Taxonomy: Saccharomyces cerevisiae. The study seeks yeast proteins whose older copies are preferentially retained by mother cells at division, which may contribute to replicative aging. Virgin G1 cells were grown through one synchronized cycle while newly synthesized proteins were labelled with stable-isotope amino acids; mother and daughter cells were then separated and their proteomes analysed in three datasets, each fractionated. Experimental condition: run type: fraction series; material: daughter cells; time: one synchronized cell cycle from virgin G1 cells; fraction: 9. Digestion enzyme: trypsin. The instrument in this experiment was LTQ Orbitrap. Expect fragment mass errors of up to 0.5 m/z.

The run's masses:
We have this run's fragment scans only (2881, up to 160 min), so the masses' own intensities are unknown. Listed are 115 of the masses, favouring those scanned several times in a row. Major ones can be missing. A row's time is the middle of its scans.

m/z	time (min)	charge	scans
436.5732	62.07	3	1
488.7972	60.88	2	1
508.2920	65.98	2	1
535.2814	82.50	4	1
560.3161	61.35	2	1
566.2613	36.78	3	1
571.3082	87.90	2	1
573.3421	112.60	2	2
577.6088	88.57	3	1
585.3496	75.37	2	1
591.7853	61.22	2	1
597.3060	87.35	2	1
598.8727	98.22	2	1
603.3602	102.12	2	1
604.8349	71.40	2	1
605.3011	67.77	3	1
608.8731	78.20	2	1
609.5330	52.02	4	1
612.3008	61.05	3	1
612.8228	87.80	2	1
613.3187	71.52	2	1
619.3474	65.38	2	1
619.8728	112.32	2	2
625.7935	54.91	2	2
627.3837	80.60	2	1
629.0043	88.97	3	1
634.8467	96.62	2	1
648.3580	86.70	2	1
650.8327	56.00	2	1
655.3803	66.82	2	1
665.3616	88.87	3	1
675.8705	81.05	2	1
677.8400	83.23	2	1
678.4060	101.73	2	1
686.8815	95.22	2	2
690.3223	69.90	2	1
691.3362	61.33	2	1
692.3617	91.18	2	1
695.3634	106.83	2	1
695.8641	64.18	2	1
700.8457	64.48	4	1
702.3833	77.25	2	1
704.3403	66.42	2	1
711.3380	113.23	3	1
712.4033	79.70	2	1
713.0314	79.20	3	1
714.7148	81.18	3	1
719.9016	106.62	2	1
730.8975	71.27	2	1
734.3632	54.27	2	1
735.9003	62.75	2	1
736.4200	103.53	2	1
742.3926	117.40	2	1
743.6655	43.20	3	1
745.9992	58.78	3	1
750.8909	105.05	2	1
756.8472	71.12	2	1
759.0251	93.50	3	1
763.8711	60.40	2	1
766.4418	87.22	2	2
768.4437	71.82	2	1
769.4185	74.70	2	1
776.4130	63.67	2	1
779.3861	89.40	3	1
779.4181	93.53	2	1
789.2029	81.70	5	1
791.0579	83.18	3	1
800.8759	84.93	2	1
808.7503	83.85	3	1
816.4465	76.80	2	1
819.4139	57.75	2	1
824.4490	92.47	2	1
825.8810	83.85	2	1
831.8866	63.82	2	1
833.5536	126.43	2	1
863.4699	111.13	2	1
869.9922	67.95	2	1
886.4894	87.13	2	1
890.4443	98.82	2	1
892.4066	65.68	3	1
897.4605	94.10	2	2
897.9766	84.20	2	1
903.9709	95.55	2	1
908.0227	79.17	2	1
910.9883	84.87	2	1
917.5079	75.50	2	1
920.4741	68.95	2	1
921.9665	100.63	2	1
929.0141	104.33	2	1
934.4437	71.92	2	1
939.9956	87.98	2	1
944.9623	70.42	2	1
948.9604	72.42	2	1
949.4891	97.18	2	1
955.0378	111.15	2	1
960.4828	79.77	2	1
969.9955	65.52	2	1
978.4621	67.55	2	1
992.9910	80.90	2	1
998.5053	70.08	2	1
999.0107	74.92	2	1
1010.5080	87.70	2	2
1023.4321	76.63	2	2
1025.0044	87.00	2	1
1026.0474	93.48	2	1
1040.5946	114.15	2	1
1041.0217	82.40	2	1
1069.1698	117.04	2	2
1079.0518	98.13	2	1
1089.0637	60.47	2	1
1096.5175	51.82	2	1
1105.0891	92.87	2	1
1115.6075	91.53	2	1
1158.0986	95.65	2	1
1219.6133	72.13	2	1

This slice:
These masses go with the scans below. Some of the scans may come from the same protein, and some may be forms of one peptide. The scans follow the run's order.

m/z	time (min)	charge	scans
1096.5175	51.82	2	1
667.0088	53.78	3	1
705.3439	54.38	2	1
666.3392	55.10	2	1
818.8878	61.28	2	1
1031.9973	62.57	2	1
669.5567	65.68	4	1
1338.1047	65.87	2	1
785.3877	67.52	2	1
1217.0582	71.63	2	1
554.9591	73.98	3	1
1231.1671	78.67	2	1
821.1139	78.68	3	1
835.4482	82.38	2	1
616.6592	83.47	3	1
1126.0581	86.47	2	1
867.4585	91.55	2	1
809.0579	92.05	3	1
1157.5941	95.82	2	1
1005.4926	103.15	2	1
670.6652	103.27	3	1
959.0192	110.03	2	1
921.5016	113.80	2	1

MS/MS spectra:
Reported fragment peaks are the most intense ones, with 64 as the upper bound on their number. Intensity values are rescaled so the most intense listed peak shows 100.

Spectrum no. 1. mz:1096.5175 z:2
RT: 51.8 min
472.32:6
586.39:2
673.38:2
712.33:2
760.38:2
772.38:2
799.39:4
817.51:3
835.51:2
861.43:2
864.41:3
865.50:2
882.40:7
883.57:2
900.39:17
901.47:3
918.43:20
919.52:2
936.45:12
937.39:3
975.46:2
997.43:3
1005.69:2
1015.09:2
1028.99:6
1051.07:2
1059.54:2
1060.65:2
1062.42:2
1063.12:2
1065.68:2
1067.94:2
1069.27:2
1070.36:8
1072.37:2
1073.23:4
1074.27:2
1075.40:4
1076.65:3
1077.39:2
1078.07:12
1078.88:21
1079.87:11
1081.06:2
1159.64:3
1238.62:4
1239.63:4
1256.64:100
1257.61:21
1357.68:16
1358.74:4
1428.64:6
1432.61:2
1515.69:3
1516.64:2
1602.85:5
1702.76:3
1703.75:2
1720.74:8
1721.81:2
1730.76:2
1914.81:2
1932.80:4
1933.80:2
What each peak is: y4 472.32, y5 +N 586.39, y6 +S 673.38, y7 +S 760.38, y8 +T 861.43, y9 +N 975.46, y10 +S 1062.42, y11 +P 1159.64, y12 +P 1256.64, y13 +T 1357.68, y14 +A 1428.64, y15 +S 1515.69, y16 +S 1602.85, b10 936.45, b18 1720.74, b20 +PD 1932.80, y12-H2O 1238.62, b9-H2O 817.51, b10-H2O 918.43, b18-H2O 1702.76, b20-H2O 1914.81, b10 isotope 937.39, y12 isotope 1257.61, y13 isotope 1358.74, y15 isotope 1516.64, b18 isotope 1721.81, b20 isotope 1933.80
ID: SSTSVQSSATPPSNTSSNPDIK
Reliability: 0.99

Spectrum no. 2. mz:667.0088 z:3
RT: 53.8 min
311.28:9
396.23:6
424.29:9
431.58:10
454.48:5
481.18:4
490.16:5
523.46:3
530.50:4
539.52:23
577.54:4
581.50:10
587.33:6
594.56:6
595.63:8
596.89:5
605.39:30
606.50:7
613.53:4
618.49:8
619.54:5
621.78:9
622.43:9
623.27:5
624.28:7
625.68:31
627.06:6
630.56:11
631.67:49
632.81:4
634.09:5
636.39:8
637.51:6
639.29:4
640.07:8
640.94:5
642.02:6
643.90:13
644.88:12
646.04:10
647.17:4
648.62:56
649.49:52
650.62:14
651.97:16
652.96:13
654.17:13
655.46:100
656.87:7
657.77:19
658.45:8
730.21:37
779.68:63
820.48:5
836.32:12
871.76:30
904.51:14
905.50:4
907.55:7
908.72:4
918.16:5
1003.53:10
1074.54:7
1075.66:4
What each peak is: y5 605.39, y7 +SK 820.48, y8 +S 907.55, y10^2+ +VA 539.52, y11^2+ +D 596.89, y13^2+ +HE 730.21, y14^2+ +V 779.68, y16^2+ +AI 871.76, b12^2+ 634.09, y5-H2O 587.33, b3-H2O 311.28, b4-H2O 424.29, b8-H2O 904.51, b9-H2O 1003.53, b10-H2O 1074.54, b11-H2O^2+ or y16^3+ 581.50, y15^2+ or b16-H2O^2+ 836.32, y5 isotope 606.50, b8-H2O isotope 905.50, y8 isotope 908.72, b10-H2O isotope 1075.66
ID: EQAIVHEDVASSKPPTYK
Reliability: 0.99

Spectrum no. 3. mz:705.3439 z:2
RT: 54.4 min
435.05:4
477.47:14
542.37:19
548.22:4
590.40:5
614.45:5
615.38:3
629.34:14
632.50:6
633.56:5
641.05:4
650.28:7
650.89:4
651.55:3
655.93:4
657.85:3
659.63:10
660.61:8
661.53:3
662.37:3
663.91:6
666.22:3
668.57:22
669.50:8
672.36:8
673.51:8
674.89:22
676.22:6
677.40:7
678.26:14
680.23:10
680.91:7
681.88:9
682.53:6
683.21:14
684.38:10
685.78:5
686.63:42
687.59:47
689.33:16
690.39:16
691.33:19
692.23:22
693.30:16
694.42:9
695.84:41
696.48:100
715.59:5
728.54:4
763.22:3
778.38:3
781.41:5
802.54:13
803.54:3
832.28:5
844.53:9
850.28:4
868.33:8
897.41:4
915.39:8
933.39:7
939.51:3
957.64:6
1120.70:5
What each peak is: y4 477.47, y5 +H 614.45, y7 +ET 844.53, y8 +I 957.64, y9 +Y 1120.70, b7 933.39, b10^2+ +PLN 629.34, y8-H2O 939.51, b3-H2O 435.05, b4-H2O 548.22, b5-H2O 677.40, b6-H2O 778.38, b7-H2O 915.39, precursor-H2O^2+ 696.48
ID: EC(cam)YIETHPLNK(+6)
Reliability: 0.99

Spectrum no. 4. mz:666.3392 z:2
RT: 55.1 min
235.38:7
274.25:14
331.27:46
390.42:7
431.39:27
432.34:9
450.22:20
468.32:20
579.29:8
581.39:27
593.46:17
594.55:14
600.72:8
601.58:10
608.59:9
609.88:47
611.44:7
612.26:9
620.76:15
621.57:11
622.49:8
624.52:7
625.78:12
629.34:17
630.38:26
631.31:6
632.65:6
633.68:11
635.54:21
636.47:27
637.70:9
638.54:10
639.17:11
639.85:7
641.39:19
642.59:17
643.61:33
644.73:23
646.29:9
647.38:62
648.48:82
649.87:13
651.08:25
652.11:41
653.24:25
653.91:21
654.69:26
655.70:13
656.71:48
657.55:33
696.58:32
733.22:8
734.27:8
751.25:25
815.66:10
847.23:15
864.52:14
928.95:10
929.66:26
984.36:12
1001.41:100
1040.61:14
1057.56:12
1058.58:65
What each peak is: y7 815.66, y8 +N 929.66, y9 +E 1058.58, y10^2+ +C(cam) 609.88, b2 +IC(cam) 274.25, b5 +ENL 630.38, y9-H2O 1040.61, b5-H2O 612.26, b5 isotope 631.31
ID: IC(cam)ENLDIHPSK(+6)
Reliability: 0.95

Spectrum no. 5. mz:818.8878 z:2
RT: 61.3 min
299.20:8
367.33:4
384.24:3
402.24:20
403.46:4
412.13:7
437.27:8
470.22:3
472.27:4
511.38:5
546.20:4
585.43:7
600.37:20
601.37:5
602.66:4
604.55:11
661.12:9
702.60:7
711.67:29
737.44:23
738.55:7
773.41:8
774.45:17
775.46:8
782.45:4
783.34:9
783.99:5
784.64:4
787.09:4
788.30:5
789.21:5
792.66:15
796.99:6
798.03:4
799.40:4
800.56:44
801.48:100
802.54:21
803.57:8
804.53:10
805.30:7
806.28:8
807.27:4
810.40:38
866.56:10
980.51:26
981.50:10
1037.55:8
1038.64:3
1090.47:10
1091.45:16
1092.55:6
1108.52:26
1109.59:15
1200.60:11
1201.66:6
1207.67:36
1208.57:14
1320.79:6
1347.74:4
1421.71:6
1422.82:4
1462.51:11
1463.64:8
What each peak is: y3 +FDR 437.27, y4 +Y 600.37, y5 +H 737.44, y6 +E 866.56, y7 +N 980.51, y8 +Q 1108.52, y9 +V 1207.67, y9^2+ 604.55, y10 +I 1320.79, y10^2+ 661.12, y11 +T 1421.71, y11^2+ 711.67, b9 1037.55, b10 +Y 1200.60, b11 +F 1347.74, y8-H2O 1090.47, y8-NH3 1091.45, b3-H2O 299.20, b5-H2O 511.38, a4 402.24, y4 isotope 601.37, y5 isotope 738.55, y7 isotope 981.50, b9 isotope 1038.64, y8-NH3 isotope 1092.55, y8 isotope 1109.59, b10 isotope 1201.66, y9 isotope 1208.57, y11 isotope 1422.82
ID: SQTIVQNEHYFDR
Reliability: 0.99

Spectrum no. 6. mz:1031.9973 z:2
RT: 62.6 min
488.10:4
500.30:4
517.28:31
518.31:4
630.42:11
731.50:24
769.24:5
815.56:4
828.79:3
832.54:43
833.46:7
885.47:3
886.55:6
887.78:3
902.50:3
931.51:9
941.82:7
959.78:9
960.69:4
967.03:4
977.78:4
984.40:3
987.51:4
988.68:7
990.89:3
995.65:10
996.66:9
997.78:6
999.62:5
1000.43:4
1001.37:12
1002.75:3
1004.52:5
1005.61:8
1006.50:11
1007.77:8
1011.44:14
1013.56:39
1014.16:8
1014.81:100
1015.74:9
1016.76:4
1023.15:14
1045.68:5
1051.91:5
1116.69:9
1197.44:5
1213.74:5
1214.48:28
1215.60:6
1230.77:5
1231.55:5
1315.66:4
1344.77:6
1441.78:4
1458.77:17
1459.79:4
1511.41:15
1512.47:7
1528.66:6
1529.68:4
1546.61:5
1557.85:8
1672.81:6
What each peak is: y4 517.28, y5 +I 630.42, y6 +T 731.50, y7 +T 832.54, y8 +V 931.51, y9 +N 1045.68, y10 +A 1116.69, y11 +N 1230.77, y12 +N 1344.77, y13 +N 1458.77, y14 +V 1557.85, y15 +D 1672.81, y16^2+ +V 886.55, b7 833.46, b11 1231.55, y4-NH3 500.30, y13-NH3 1441.78, b9-NH3 1001.37, b11-NH3 1214.48, b12-NH3 1315.66, precursor-H2O^2+ 1023.15, y4 isotope 518.31, b11-NH3 isotope 1215.60, y13 isotope 1459.79
ID: QYVDVNNNANVTTINNNR
Reliability: 0.99

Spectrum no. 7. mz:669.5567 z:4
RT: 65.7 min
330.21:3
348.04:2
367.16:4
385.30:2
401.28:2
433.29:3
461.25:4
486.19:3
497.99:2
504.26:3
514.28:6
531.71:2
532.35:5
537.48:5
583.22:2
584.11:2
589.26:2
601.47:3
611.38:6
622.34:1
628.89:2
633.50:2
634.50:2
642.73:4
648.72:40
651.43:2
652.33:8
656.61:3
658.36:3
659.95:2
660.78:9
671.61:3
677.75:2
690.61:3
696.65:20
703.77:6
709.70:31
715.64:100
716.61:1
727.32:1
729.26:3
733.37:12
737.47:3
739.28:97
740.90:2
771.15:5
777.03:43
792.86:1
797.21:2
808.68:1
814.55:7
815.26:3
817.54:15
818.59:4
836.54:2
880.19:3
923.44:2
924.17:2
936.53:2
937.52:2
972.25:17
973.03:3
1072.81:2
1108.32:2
What each peak is: y18^2+ 972.25, y18^3+ 648.72, y20^3+ +GS 696.65, y21^3+ +G 715.64, y22^3+ +A 739.28, y23^3+ +I 777.03, b3 +FSI 348.04, b4 +I 461.25, b5 +A 532.35, b6 +G 589.26, b8 +GS 733.37, b3-H2O 330.21, b5-H2O 514.28
ID: FSIIAGGSPSSSQEAFDSHGNTEHGR
Reliability: 0.99

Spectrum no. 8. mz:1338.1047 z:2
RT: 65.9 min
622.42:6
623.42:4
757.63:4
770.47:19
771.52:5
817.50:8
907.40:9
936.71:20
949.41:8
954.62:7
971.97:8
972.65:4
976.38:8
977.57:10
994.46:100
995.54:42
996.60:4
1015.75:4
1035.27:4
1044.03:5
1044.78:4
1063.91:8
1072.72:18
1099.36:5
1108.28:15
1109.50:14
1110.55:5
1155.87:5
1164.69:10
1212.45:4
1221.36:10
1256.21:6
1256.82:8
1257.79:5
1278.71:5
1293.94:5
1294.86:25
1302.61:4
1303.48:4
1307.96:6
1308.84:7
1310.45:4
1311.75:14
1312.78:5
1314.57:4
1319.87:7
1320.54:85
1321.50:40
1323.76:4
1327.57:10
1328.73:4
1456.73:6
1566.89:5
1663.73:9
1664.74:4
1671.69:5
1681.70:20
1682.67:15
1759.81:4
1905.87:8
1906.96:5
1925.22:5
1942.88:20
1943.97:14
What each peak is: y7 770.47, y8 +H 907.40, y9 +S 994.46, y10 +D 1109.50, y12 +AF 1327.57, y13 +E 1456.73, y15 +SQ 1671.69, y18 +PSS 1942.88, y18^2+ 971.97, y20^2+ +GS 1044.03, y21^2+ +G 1072.72, y22^2+ +A 1108.28, y23^2+ +I 1164.69, y24^2+ +I 1221.36, b16 1566.89, b17 +D 1681.70, b19 +SH 1905.87, y9-H2O 976.38, b17-H2O 1663.73, y7 isotope 771.52, y9 isotope 995.54, y10 isotope 1110.55, y12 isotope 1328.73, b17 isotope 1682.67, b19 isotope 1906.96, y18 isotope 1943.97
ID: FSIIAGGSPSSSQEAFDSHGNTEHGR
Reliability: 0.99

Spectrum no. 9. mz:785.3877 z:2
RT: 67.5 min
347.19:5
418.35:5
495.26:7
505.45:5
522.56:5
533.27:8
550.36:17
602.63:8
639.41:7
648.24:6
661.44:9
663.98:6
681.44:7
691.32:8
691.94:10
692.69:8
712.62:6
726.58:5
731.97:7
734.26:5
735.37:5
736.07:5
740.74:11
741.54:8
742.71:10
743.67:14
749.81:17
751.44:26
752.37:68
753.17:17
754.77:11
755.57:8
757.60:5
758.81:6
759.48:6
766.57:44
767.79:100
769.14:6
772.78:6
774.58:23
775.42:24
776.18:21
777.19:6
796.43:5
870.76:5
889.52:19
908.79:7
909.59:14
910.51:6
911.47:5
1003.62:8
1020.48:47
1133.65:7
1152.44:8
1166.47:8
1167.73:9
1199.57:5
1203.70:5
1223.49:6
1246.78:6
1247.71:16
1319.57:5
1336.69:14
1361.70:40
What each peak is: y3 +ISK 347.19, y4 +A 418.35, y6 +NE 661.44, y7 +I 774.58, y8 +D 889.52, y9 +M 1020.48, y10 +I 1133.65, y11 +N 1247.71, y12 +N 1361.70, y13^2+ +H 749.81, b5 550.36, b7 +MD 796.43, b8 +I 909.59, b10 +NE 1152.44, b11 +A 1223.49, b12 +I 1336.69, y9-NH3 1003.62, b5-NH3 533.27, b8 isotope 910.51
ID: AHNNIMDINEAISK
Reliability: 0.99

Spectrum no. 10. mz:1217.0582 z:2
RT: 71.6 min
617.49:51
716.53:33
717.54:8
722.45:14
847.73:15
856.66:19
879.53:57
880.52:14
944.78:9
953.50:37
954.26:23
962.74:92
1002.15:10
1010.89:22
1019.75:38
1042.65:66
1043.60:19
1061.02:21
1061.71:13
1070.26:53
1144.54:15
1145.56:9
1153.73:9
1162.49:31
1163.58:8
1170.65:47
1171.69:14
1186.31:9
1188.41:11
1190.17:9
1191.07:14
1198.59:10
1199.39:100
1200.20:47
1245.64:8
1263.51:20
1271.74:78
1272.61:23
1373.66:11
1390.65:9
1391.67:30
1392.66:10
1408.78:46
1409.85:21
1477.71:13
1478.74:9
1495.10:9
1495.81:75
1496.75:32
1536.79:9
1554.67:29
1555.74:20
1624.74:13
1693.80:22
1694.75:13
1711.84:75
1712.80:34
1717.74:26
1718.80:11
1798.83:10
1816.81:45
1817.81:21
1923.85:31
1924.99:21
What each peak is: y6 617.49, y7 +V 716.53, y8 +Y 879.53, y9 +Y 1042.65, y10 +Q 1170.65, y11 +T 1271.74, y12 +H 1408.78, y13 +S 1495.81, y14 +E 1624.74, y15 +S 1711.84, y15^2+ 856.66, y17 +PD 1923.85, y17^2+ 962.74, y18^2+ +N 1019.75, y19^2+ +T 1070.26, b6 722.45, b10 1162.49, b11 +T 1263.51, b12 +Q 1391.67, b13 +Y 1554.67, b14 +Y 1717.74, b15 +V 1816.81, y19-H2O^2+ 1061.02, b10-H2O 1144.54, b11-H2O 1245.64, b12-H2O 1373.66, b13-H2O 1536.79, b15-H2O 1798.83, y7 isotope 717.54, y8 isotope 880.52, y9 isotope 1043.60, b10-H2O isotope 1145.56, b10 isotope 1163.58, y10 isotope 1171.69, y11 isotope 1272.61, b12 isotope 1392.66, y12 isotope 1409.85, y13 isotope 1496.75, b13 isotope 1555.74, y15 isotope 1712.80, b14 isotope 1718.80, b15 isotope 1817.81, y17 isotope 1924.99
ID: FFTNPDSESHTQYYVSNAGIR
Reliability: 0.99

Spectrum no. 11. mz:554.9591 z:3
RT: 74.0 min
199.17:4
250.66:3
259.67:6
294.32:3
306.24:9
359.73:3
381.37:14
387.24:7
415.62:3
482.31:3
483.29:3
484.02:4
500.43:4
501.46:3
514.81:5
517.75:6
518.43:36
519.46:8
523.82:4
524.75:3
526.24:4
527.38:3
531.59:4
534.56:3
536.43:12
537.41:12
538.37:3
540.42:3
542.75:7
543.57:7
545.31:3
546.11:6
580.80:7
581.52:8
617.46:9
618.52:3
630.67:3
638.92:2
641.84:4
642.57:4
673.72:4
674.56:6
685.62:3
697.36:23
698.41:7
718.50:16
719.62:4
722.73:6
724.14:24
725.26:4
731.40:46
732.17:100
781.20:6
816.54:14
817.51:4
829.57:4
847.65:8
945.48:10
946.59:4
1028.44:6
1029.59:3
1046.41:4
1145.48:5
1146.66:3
What each peak is: y2 +LR(+6) 294.32, y3 +S 381.37, y4 +H 518.43, y5 +V 617.46, y6 +T 718.50, y7 +E 847.65, b6 816.54, b7 +E 945.48, b8^2+ +T 523.82, y4-H2O 500.43, y7-H2O 829.57, y4 isotope 519.46, y5 isotope 618.52, y6 isotope 719.62, b6 isotope 817.51, b7 isotope 946.59
ID: R(+6)DDYFLETVHSLR(+6)
Reliability: 0.99

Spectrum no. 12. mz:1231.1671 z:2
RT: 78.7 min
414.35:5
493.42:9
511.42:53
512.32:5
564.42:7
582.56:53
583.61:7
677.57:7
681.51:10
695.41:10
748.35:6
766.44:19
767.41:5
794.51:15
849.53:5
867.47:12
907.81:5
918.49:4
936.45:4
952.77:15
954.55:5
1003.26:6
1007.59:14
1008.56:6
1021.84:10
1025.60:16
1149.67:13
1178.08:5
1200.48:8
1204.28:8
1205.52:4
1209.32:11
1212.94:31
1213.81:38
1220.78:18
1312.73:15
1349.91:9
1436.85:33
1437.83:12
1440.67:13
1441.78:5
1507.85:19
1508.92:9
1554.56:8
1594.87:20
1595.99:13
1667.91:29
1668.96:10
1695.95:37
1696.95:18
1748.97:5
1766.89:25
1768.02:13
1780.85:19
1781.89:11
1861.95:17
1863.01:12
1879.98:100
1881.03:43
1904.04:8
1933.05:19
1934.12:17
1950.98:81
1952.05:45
What each peak is: y4 414.35, y5 +P 511.42, y6 +A 582.56, y7 +V 681.51, y8 +L 794.51, y9 +I 907.81, y10 +N 1021.84, y11 +Q 1149.67, y12 +A 1220.78, y13 +E 1349.91, y14 +S 1436.85, y15 +A 1507.85, y16 +S 1594.87, y17 +T 1695.95, y18 +A 1766.89, y19 +H 1904.04, y19^2+ 952.77, y20^2+ +T 1003.26, b6 695.41, b7 +A 766.44, b8 +T 867.47, b9 +S 954.55, b10 +A 1025.60, b13 +SEA 1312.73, b14 +Q 1440.67, b16 +NI 1667.91, b17 +L 1780.85, b18 +V 1879.98, b19 +A 1950.98, y5-H2O 493.42, y6-H2O 564.42, y18-H2O 1748.97, b6-H2O 677.57, b7-H2O 748.35, b8-H2O 849.53, b9-H2O 936.45, b10-H2O 1007.59, b18-H2O 1861.95, b19-H2O 1933.05, y5 isotope 512.32, y6 isotope 583.61, b7 isotope 767.41, y14 isotope 1437.83, b14 isotope 1441.78, y15 isotope 1508.92, y16 isotope 1595.99, b16 isotope 1668.96, y17 isotope 1696.95, y18 isotope 1768.02, b17 isotope 1781.89, b18 isotope 1881.03, b19-H2O isotope 1934.12, b19 isotope 1952.05
ID: LTELTHATSASEAQNILVAPGPIK
Reliability: 0.99

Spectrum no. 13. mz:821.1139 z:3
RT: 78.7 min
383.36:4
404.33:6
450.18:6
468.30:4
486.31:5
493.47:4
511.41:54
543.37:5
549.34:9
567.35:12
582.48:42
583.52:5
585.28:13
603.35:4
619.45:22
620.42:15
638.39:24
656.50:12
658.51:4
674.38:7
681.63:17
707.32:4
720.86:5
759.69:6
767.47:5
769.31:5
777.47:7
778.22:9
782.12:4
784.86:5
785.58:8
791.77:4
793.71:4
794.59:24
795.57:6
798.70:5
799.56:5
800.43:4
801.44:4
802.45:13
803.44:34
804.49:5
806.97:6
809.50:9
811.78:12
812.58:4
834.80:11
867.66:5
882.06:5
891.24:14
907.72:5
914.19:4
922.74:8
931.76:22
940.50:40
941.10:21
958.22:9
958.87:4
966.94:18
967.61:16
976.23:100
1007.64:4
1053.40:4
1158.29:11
The same neutral mass as scan 12, in a different charge state and at about the same time. Recurring here: scan 12's b8, y5, y6, y7, y8 and y9.
What each peak is: y5 511.41, y6 +A 582.48, y7 +V 681.63, y8 +L 794.59, y9 +I 907.72, b8 867.66, b15^2+ 778.22, b16^2+ +I 834.80, b17^2+ +L 891.24, b18^2+ +V 940.50, b19^2+ +A 976.23, b23^2+ 1158.29, y5-H2O 493.47, b10-H2O 1007.64, b18-H2O^2+ 931.76, y6 isotope 583.52, y8 isotope 795.57
ID: LTELTHATSASEAQNILVAPGPIK
Reliability: 0.90

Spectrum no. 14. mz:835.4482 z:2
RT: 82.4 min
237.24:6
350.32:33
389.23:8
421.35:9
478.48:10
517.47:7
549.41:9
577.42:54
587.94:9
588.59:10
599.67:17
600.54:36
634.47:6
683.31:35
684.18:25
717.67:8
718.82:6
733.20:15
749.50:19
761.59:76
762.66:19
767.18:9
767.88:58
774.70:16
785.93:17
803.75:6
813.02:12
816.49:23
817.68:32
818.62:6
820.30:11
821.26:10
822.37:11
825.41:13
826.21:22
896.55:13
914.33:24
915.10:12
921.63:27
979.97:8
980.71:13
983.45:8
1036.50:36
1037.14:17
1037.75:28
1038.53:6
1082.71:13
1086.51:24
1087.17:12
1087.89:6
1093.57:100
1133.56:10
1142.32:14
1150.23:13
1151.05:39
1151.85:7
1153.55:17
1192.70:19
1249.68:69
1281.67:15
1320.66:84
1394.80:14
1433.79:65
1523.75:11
What each peak is: y3 +IEK 389.23, y4 +Q 517.47, y8 921.63, y9 +D 1036.50, y10 +G 1093.57, y11 +V 1192.70, y12 +G 1249.68, y13 +A 1320.66, y14 +I 1433.79, y14^2+ 717.67, y15^2+ +H 785.93, b2 +VH 237.24, b3 +I 350.32, b4 +A 421.35, b6 +GV 577.42, b7 +G 634.47, b8 +D 749.50, b9 +F 896.55, b10 +S 983.45, b11 +V 1082.71, b12 +A 1153.55, b13 +Q 1281.67, b14 +I 1394.80, b15 +E 1523.75, y11-H2O^2+ 587.94, a6 549.41
ID: VHIAGVGDFSVAQIEK
Reliability: 0.99

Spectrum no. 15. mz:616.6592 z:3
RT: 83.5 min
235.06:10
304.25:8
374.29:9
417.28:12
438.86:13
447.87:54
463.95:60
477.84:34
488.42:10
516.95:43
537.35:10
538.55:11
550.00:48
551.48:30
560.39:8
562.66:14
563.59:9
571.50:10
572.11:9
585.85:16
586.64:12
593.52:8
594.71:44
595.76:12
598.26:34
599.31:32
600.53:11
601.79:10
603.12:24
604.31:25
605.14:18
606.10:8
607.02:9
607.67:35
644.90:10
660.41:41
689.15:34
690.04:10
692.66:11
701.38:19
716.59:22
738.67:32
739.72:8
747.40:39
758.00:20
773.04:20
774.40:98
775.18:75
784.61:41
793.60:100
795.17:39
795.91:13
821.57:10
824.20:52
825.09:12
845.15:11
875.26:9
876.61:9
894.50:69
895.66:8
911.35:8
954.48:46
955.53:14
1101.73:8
What each peak is: y2 +ER 304.25, y3 +L 417.28, y4 +A 488.42, y5 +D 603.12, y6 +G 660.41, y7 +S 747.40, y7^2+ 374.29, y8 +F 894.50, y8^2+ 447.87, y12^2+ 644.90, y13^2+ +I 701.38, y14^2+ +L 758.00, y15^2+ +A 793.60, y16^2+ +Y 875.26, b5 560.39, b9 954.48, b9^2+ 477.84, b10 +F 1101.73, b10^2+ 551.48, b14^2+ 716.59, b15^2+ +L 773.04, y11^2+ or b11^2+ 594.71, y8 isotope 895.66, b9 isotope 955.53
ID: VYALITHGVFSGDALER
Reliability: 0.99

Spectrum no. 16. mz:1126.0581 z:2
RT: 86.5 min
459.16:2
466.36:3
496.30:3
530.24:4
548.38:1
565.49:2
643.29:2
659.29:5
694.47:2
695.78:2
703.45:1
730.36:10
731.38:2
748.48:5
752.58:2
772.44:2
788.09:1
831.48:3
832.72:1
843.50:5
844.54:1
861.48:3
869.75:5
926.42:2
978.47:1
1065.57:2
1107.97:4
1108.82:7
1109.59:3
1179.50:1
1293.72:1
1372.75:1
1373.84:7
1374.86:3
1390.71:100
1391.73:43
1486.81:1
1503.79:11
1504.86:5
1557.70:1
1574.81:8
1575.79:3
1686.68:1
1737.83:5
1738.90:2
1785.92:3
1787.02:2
What each peak is: y3 +YQR 466.36, y4 +V 565.49, y5 +E 694.47, y6 +H 831.48, y8 +SF 1065.57, y11 +PNN 1390.71, y12 +I 1503.79, y13 +A 1574.81, y14 +Y 1737.83, y14^2+ 869.75, b7 748.48, b8 +I 861.48, b16 1785.92, b5-H2O 496.30, b6-H2O 659.29, b7-H2O 730.36, b8-H2O 843.50, b7-H2O isotope 731.38, b8-H2O isotope 844.54, y11 isotope 1391.73, y12 isotope 1504.86, y13 isotope 1575.79, y14 isotope 1738.90, b16 isotope 1787.02
ID: EASLLYAIPNNSFHEVYQR
Reliability: 0.99

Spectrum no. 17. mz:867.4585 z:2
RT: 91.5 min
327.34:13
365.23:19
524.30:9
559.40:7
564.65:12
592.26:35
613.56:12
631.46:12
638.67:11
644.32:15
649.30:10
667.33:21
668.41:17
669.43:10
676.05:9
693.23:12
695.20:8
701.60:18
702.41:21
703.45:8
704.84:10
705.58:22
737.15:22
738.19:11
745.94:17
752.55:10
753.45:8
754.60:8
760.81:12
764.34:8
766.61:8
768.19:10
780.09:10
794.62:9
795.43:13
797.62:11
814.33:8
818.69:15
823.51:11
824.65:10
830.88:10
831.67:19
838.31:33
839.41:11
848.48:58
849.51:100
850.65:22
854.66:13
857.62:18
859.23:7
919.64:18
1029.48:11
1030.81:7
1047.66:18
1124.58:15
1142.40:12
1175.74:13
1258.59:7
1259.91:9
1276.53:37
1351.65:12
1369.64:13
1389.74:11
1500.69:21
What each peak is: y3 +MSK 365.23, y5 +NI 592.26, y6 +I 705.58, y7 +I 818.69, y8 +T 919.64, y9 +Q 1047.66, y9^2+ 524.30, y10 +Q 1175.74, y11 +T 1276.53, y12 +L 1389.74, y13^2+ +T 745.94, b5 559.40, b9 1029.48, b12 +INI 1369.64, b13 +M 1500.69, y9-NH3 1030.81, y11-H2O 1258.59, b3-H2O 327.34, b10-H2O 1124.58, b12-H2O 1351.65
ID: NETLTQQTIINIMSK
Reliability: 0.99

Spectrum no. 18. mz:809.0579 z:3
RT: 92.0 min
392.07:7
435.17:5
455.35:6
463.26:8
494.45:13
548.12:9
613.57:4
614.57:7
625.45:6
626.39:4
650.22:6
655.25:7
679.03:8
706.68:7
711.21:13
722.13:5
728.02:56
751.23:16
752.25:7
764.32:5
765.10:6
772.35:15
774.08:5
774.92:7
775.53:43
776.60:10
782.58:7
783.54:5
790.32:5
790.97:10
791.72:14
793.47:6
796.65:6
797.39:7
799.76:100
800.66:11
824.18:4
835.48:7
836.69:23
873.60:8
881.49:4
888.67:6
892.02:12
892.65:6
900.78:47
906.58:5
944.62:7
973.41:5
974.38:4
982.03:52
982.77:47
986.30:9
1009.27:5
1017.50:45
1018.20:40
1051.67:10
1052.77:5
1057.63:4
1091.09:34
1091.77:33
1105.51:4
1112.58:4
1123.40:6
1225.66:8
What each peak is: y4 455.35, y7 +NSH 793.47, y8 +L 906.58, y11^2+ +HLA 614.57, y13^2+ +IA 706.68, y14^2+ +M 772.35, y15^2+ +E 836.69, y16^2+ +Q 900.78, y17^2+ +Y 982.03, y18^2+ +A 1017.50, y18^3+ 679.03, y19^2+ +F 1091.09, b3 +DEF 392.07, b4 +A 463.26, b17^2+ 986.30, b19^2+ +PN 1091.77, y19^3+ or b19^3+ 728.02
ID: DEFAYQEMIAHLALNSHPNPK
Reliability: 0.99

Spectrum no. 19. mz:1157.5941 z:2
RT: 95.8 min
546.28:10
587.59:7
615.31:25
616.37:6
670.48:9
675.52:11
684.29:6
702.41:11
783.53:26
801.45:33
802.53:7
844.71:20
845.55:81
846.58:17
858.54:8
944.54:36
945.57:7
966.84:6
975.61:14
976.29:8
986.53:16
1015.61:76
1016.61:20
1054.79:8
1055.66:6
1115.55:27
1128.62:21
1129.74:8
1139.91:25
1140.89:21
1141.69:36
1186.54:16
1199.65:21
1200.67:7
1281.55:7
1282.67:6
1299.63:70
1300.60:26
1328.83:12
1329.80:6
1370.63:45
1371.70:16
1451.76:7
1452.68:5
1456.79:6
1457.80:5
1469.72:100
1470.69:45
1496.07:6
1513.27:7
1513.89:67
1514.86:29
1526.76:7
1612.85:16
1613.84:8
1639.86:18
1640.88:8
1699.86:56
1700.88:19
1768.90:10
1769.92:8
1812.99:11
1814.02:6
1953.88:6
What each peak is: y5 546.28, y6 +E 675.52, y8 +GI 845.55, y9 +V 944.54, y10 +A 1015.61, y11 +I 1128.62, y12 +A 1199.65, y13 +E 1328.83, y14 +Q 1456.79, y15 +G 1513.89, y16 +V 1612.85, y17 +S 1699.86, y18 +L 1812.99, y19^2+ +H 975.61, b5 615.31, b6 +S 702.41, b7 +V 801.45, b8 +G 858.54, b9 +Q 986.53, b10 +E 1115.55, b11 +A 1186.54, b12 +I 1299.63, b13 +A 1370.63, b14 +V 1469.72, b15 +G 1526.76, b16 +I 1639.86, b17 +E 1768.90, b19 +NA 1953.88, b6-H2O 684.29, b7-H2O 783.53, b12-H2O 1281.55, b14-H2O 1451.76, b5 isotope 616.37, b7 isotope 802.53, y8 isotope 846.58, y9 isotope 945.57, y10 isotope 1016.61, y11 isotope 1129.74, y12 isotope 1200.67, b12 isotope 1300.60, y13 isotope 1329.80, b13 isotope 1371.70, y14 isotope 1457.80, b14 isotope 1470.69, y15 isotope 1514.86, y16 isotope 1613.84, b16 isotope 1640.88, y17 isotope 1700.88, b17 isotope 1769.92, y18 isotope 1814.02
ID: GFC(cam)HLSVGQEAIAVGIENAITK
Reliability: 0.99

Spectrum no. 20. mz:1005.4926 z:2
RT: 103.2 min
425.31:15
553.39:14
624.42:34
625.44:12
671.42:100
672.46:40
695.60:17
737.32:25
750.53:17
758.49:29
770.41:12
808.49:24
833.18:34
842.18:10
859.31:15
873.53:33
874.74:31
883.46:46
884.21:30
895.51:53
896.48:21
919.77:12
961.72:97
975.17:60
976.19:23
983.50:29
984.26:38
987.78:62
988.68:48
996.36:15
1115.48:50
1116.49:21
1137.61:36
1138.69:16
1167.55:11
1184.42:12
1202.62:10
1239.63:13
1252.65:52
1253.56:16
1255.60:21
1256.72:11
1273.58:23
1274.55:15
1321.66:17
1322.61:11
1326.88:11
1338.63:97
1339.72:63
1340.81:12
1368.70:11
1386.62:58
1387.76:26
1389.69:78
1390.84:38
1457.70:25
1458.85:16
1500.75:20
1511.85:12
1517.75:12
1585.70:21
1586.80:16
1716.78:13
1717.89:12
What each peak is: y3 +MFK 425.31, y4 +Q 553.39, y5 +A 624.42, y6 +I 737.32, y7 +A 808.49, y8 +S 895.51, y10 +EI 1137.61, y11 +D 1252.65, y12 +H 1389.69, y12^2+ 695.60, y13 +Q 1517.75, y14^2+ +F 833.18, y15^2+ +T 883.46, b6 758.49, b7 +D 873.53, b9 +EI 1115.48, b10 +S 1202.62, b11 +A 1273.58, b12 +I 1386.62, b13 +A 1457.70, b14 +Q 1585.70, b15 +M 1716.78, y13-NH3 1500.75, y13-H2O^2+ 750.53, b10-H2O 1184.42, b11-H2O 1255.60, b12-H2O 1368.70, precursor-H2O^2+ 996.36, y5 isotope 625.44, y8 isotope 896.48, b9 isotope 1116.49, y10 isotope 1138.69, y11 isotope 1253.56, b11-H2O isotope 1256.72, b11 isotope 1274.55, b12 isotope 1387.76, y12 isotope 1390.84, b13 isotope 1458.85, b14 isotope 1586.80, b15 isotope 1717.89
ID: IMTFQHDEISAIAQMFK
Reliability: 0.99

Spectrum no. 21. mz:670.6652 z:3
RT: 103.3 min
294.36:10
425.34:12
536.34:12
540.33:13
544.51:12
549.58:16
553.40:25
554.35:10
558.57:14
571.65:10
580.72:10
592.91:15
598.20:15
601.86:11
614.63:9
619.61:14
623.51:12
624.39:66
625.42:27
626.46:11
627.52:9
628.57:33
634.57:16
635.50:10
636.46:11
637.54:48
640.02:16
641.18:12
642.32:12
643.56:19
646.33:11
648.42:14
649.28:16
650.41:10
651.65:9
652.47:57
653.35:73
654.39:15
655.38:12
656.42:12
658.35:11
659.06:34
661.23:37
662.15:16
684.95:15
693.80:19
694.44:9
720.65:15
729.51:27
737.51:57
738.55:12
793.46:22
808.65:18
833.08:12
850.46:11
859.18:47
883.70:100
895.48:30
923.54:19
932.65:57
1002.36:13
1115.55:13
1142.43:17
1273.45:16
Same neutral mass as scan 20, at another charge and at about the same time. The peaks in common include that scan's y3, y4, y5, y6, y7, y8, y14^2+ and y15^2+.
What each peak is: y2 +FK 294.36, y3 +M 425.34, y4 +Q 553.40, y5 +A 624.39, y6 +I 737.51, y7 +A 808.65, y8 +S 895.48, y14^2+ 833.08, y15^2+ +T 883.70, b9 1115.55, b9^2+ 558.57, b10^2+ +S 601.86, b11^2+ +A 637.54, b13^2+ +IA 729.51, b14^2+ +Q 793.46, b15^2+ +M 859.18, b16^2+ +F 932.65, y4-NH3 536.34, b10-H2O^2+ 592.91, b11-H2O^2+ 628.57, b12-H2O^2+ 684.95, b16-H2O^2+ 923.54, y4 isotope 554.35, y5 isotope 625.42, y6 isotope 738.55
ID: IMTFQHDEISAIAQMFK
Reliability: 0.99

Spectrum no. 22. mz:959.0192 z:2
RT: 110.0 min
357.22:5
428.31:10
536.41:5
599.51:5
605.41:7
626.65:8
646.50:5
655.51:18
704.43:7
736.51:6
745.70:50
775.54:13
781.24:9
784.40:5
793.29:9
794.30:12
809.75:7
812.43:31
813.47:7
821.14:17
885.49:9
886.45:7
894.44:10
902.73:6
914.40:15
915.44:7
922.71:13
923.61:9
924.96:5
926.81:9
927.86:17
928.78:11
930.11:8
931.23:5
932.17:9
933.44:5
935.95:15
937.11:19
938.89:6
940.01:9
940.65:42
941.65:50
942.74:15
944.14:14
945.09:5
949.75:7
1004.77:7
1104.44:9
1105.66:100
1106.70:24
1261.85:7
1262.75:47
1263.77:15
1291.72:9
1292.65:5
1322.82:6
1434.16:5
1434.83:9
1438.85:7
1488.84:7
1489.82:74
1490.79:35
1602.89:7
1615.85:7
What each peak is: y10 1105.66, y11 +W 1291.72, y11^2+ 646.50, y13 +PT 1489.82, y13^2+ 745.70, y14^2+ +A 781.24, y16^2+ +WG 902.73, b3 +IWG 357.22, b4 +A 428.31, b7 +PTW 812.43, y13-H2O^2+ 736.51, b7-H2O 794.30, a7 784.40, b7 isotope 813.47, y10 isotope 1106.70, y11 isotope 1292.65, y13 isotope 1490.79
ID: IWGAPTWPANLVETISR(+6)
Reliability: 0.70
Alternative assignments: none of these 0.30

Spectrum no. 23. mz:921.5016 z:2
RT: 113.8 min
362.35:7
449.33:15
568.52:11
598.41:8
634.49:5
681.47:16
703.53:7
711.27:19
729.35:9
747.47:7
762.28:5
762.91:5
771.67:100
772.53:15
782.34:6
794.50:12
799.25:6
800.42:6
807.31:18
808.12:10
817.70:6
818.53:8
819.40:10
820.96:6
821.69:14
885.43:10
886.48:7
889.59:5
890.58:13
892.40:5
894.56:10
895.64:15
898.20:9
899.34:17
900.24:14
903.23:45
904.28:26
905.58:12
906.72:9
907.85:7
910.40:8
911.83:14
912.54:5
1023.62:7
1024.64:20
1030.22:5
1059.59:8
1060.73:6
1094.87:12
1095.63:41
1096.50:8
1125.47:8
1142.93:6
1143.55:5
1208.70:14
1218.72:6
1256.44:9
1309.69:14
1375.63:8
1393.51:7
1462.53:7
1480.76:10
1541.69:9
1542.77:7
What each peak is: y6 568.52, y7 +I 681.47, y8 +I 794.50, y9 +T 895.64, y10 +E 1024.64, y11 +A 1095.63, y12 +I 1208.70, y13 +T 1309.69, b6 634.49, b7 +I 747.47, b8 +A 818.53, b7-H2O 729.35, b8-H2O 800.42, b11-H2O 1143.55, precursor-H2O^2+ 912.54, y11 isotope 1096.50
ID: SVSMQTIAETIILSSAGK(+6)
Reliability: 0.90

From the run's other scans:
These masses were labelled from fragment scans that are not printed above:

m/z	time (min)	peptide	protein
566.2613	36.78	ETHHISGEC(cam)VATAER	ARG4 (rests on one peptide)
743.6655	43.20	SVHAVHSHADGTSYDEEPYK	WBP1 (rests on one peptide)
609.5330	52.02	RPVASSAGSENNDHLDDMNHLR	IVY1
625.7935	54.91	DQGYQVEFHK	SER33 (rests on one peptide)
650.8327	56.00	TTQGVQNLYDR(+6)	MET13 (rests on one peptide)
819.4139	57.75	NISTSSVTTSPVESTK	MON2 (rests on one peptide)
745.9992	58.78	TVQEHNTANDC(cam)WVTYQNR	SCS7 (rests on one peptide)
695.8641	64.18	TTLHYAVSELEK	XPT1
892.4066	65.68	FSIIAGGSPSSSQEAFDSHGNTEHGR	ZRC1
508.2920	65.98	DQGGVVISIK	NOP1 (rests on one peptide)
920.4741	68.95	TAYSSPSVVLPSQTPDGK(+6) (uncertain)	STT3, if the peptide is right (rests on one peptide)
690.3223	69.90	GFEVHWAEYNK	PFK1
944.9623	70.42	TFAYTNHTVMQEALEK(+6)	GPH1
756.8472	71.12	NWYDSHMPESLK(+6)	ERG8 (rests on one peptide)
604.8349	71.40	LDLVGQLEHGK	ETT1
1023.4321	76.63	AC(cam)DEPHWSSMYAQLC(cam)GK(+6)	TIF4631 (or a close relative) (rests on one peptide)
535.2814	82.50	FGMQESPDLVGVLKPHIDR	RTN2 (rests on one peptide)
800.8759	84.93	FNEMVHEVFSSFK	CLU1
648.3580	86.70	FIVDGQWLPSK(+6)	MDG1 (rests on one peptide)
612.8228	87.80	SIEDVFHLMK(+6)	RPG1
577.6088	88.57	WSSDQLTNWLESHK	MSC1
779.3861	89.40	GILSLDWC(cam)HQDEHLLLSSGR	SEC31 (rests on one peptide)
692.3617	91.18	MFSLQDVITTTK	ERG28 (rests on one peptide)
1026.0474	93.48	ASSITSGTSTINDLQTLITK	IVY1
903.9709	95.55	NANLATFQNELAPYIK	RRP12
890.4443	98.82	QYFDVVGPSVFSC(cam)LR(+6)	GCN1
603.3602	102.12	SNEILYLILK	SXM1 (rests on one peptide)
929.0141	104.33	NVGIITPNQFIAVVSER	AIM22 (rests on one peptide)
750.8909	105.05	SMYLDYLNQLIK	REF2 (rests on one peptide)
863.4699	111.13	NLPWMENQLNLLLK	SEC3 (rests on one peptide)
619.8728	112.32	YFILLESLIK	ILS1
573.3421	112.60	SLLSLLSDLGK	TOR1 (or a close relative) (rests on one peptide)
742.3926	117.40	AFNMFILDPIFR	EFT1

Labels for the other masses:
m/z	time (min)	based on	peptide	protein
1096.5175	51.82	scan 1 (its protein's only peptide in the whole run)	SSTSVQSSATPPSNTSSNPDIK	GAT1 (rests on one peptide)
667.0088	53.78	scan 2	EQAIVHEDVASSKPPTYK	OSH2
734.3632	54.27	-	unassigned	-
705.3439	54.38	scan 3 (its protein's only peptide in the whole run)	EC(cam)YIETHPLNK(+6)	PEP1 (rests on one peptide)
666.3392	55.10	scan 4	IC(cam)ENLDIHPSK(+6)	PRS5
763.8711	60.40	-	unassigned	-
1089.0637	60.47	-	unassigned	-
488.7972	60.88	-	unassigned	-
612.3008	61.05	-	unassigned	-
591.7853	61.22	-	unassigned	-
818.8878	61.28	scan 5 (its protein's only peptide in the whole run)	SQTIVQNEHYFDR	PDE2 (rests on one peptide)
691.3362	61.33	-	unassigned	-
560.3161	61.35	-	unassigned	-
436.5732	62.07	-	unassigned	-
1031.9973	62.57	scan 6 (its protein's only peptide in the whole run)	QYVDVNNNANVTTINNNR	REG1 (rests on one peptide)
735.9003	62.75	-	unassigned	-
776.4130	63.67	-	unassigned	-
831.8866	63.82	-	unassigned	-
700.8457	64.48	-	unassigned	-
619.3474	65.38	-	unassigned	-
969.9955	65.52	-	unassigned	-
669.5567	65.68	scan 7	FSIIAGGSPSSSQEAFDSHGNTEHGR	ZRC1
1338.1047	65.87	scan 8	FSIIAGGSPSSSQEAFDSHGNTEHGR	ZRC1
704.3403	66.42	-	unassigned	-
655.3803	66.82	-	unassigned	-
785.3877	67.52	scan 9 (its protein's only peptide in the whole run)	AHNNIMDINEAISK	MRPS8 (rests on one peptide)
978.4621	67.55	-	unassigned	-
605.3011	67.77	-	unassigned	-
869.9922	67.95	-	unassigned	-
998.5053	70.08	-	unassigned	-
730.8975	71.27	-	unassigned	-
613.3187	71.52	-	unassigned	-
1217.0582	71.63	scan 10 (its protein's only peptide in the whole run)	FFTNPDSESHTQYYVSNAGIR	SST2 (rests on one peptide)
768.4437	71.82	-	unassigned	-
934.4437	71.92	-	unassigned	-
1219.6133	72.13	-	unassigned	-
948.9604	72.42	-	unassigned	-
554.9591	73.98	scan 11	R(+6)DDYFLETVHSLR(+6)	OSH2
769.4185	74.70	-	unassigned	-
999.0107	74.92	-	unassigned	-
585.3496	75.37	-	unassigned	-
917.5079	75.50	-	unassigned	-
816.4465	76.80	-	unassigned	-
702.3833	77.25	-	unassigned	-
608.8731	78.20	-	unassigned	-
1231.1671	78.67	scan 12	LTELTHATSASEAQNILVAPGPIK	GVP36
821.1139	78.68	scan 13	LTELTHATSASEAQNILVAPGPIK	GVP36
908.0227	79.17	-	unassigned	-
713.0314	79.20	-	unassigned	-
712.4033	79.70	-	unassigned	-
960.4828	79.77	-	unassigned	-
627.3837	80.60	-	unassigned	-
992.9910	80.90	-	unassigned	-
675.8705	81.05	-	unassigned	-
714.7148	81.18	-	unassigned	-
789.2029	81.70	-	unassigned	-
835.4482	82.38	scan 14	VHIAGVGDFSVAQIEK	BMS1
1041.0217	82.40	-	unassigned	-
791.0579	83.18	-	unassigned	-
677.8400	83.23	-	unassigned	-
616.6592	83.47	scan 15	VYALITHGVFSGDALER	PRS5
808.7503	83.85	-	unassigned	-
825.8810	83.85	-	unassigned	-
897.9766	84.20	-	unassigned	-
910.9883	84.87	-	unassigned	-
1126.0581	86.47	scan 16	EASLLYAIPNNSFHEVYQR	GDH2
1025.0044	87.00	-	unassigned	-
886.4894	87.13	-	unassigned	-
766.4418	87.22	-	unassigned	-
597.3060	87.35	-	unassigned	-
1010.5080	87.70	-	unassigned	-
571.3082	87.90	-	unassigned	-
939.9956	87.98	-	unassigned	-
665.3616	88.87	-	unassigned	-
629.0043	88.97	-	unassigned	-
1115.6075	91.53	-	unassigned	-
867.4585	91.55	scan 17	NETLTQQTIINIMSK	GDH2
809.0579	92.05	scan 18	DEFAYQEMIAHLALNSHPNPK	SPE3
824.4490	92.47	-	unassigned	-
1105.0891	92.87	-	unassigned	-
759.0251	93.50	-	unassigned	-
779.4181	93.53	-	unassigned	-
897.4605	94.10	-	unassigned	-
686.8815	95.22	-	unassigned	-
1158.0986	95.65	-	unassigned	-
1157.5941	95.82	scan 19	GFC(cam)HLSVGQEAIAVGIENAITK	PDA1
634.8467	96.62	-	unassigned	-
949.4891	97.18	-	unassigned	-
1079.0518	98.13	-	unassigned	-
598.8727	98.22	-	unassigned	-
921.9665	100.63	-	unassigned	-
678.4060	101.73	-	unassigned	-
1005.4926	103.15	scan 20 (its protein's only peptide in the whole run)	IMTFQHDEISAIAQMFK	MDM38 (rests on one peptide)
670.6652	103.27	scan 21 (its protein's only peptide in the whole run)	IMTFQHDEISAIAQMFK	MDM38 (rests on one peptide)
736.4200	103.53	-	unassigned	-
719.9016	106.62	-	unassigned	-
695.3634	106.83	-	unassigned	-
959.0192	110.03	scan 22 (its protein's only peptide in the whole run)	IWGAPTWPANLVETISR(+6) (uncertain)	AIM6, if the peptide is right (rests on one peptide)
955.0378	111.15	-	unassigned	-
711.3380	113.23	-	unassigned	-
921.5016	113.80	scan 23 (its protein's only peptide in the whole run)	SVSMQTIAETIILSSAGK(+6)	SRB5 (rests on one peptide)
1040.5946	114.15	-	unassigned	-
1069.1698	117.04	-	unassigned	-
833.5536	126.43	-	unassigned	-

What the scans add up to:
- Scans 2 and 11: 2 peptides of Oxysterol-binding protein homolog 2 (OSH2, Q12451). These scans cover residues 161-173 and 276-293 of its 1283 residues.
- Scans 4 and 15: 2 peptides of Ribose-phosphate pyrophosphokinase 5 (PRS5, Q12265). These scans cover residues 21-31 and 421-437 of its 496 residues.
- Scans 16 and 17: 2 peptides of NAD-specific glutamate dehydrogenase (GDH2, P33327). These scans cover residues 362-380 and 438-452 of its 1092 residues.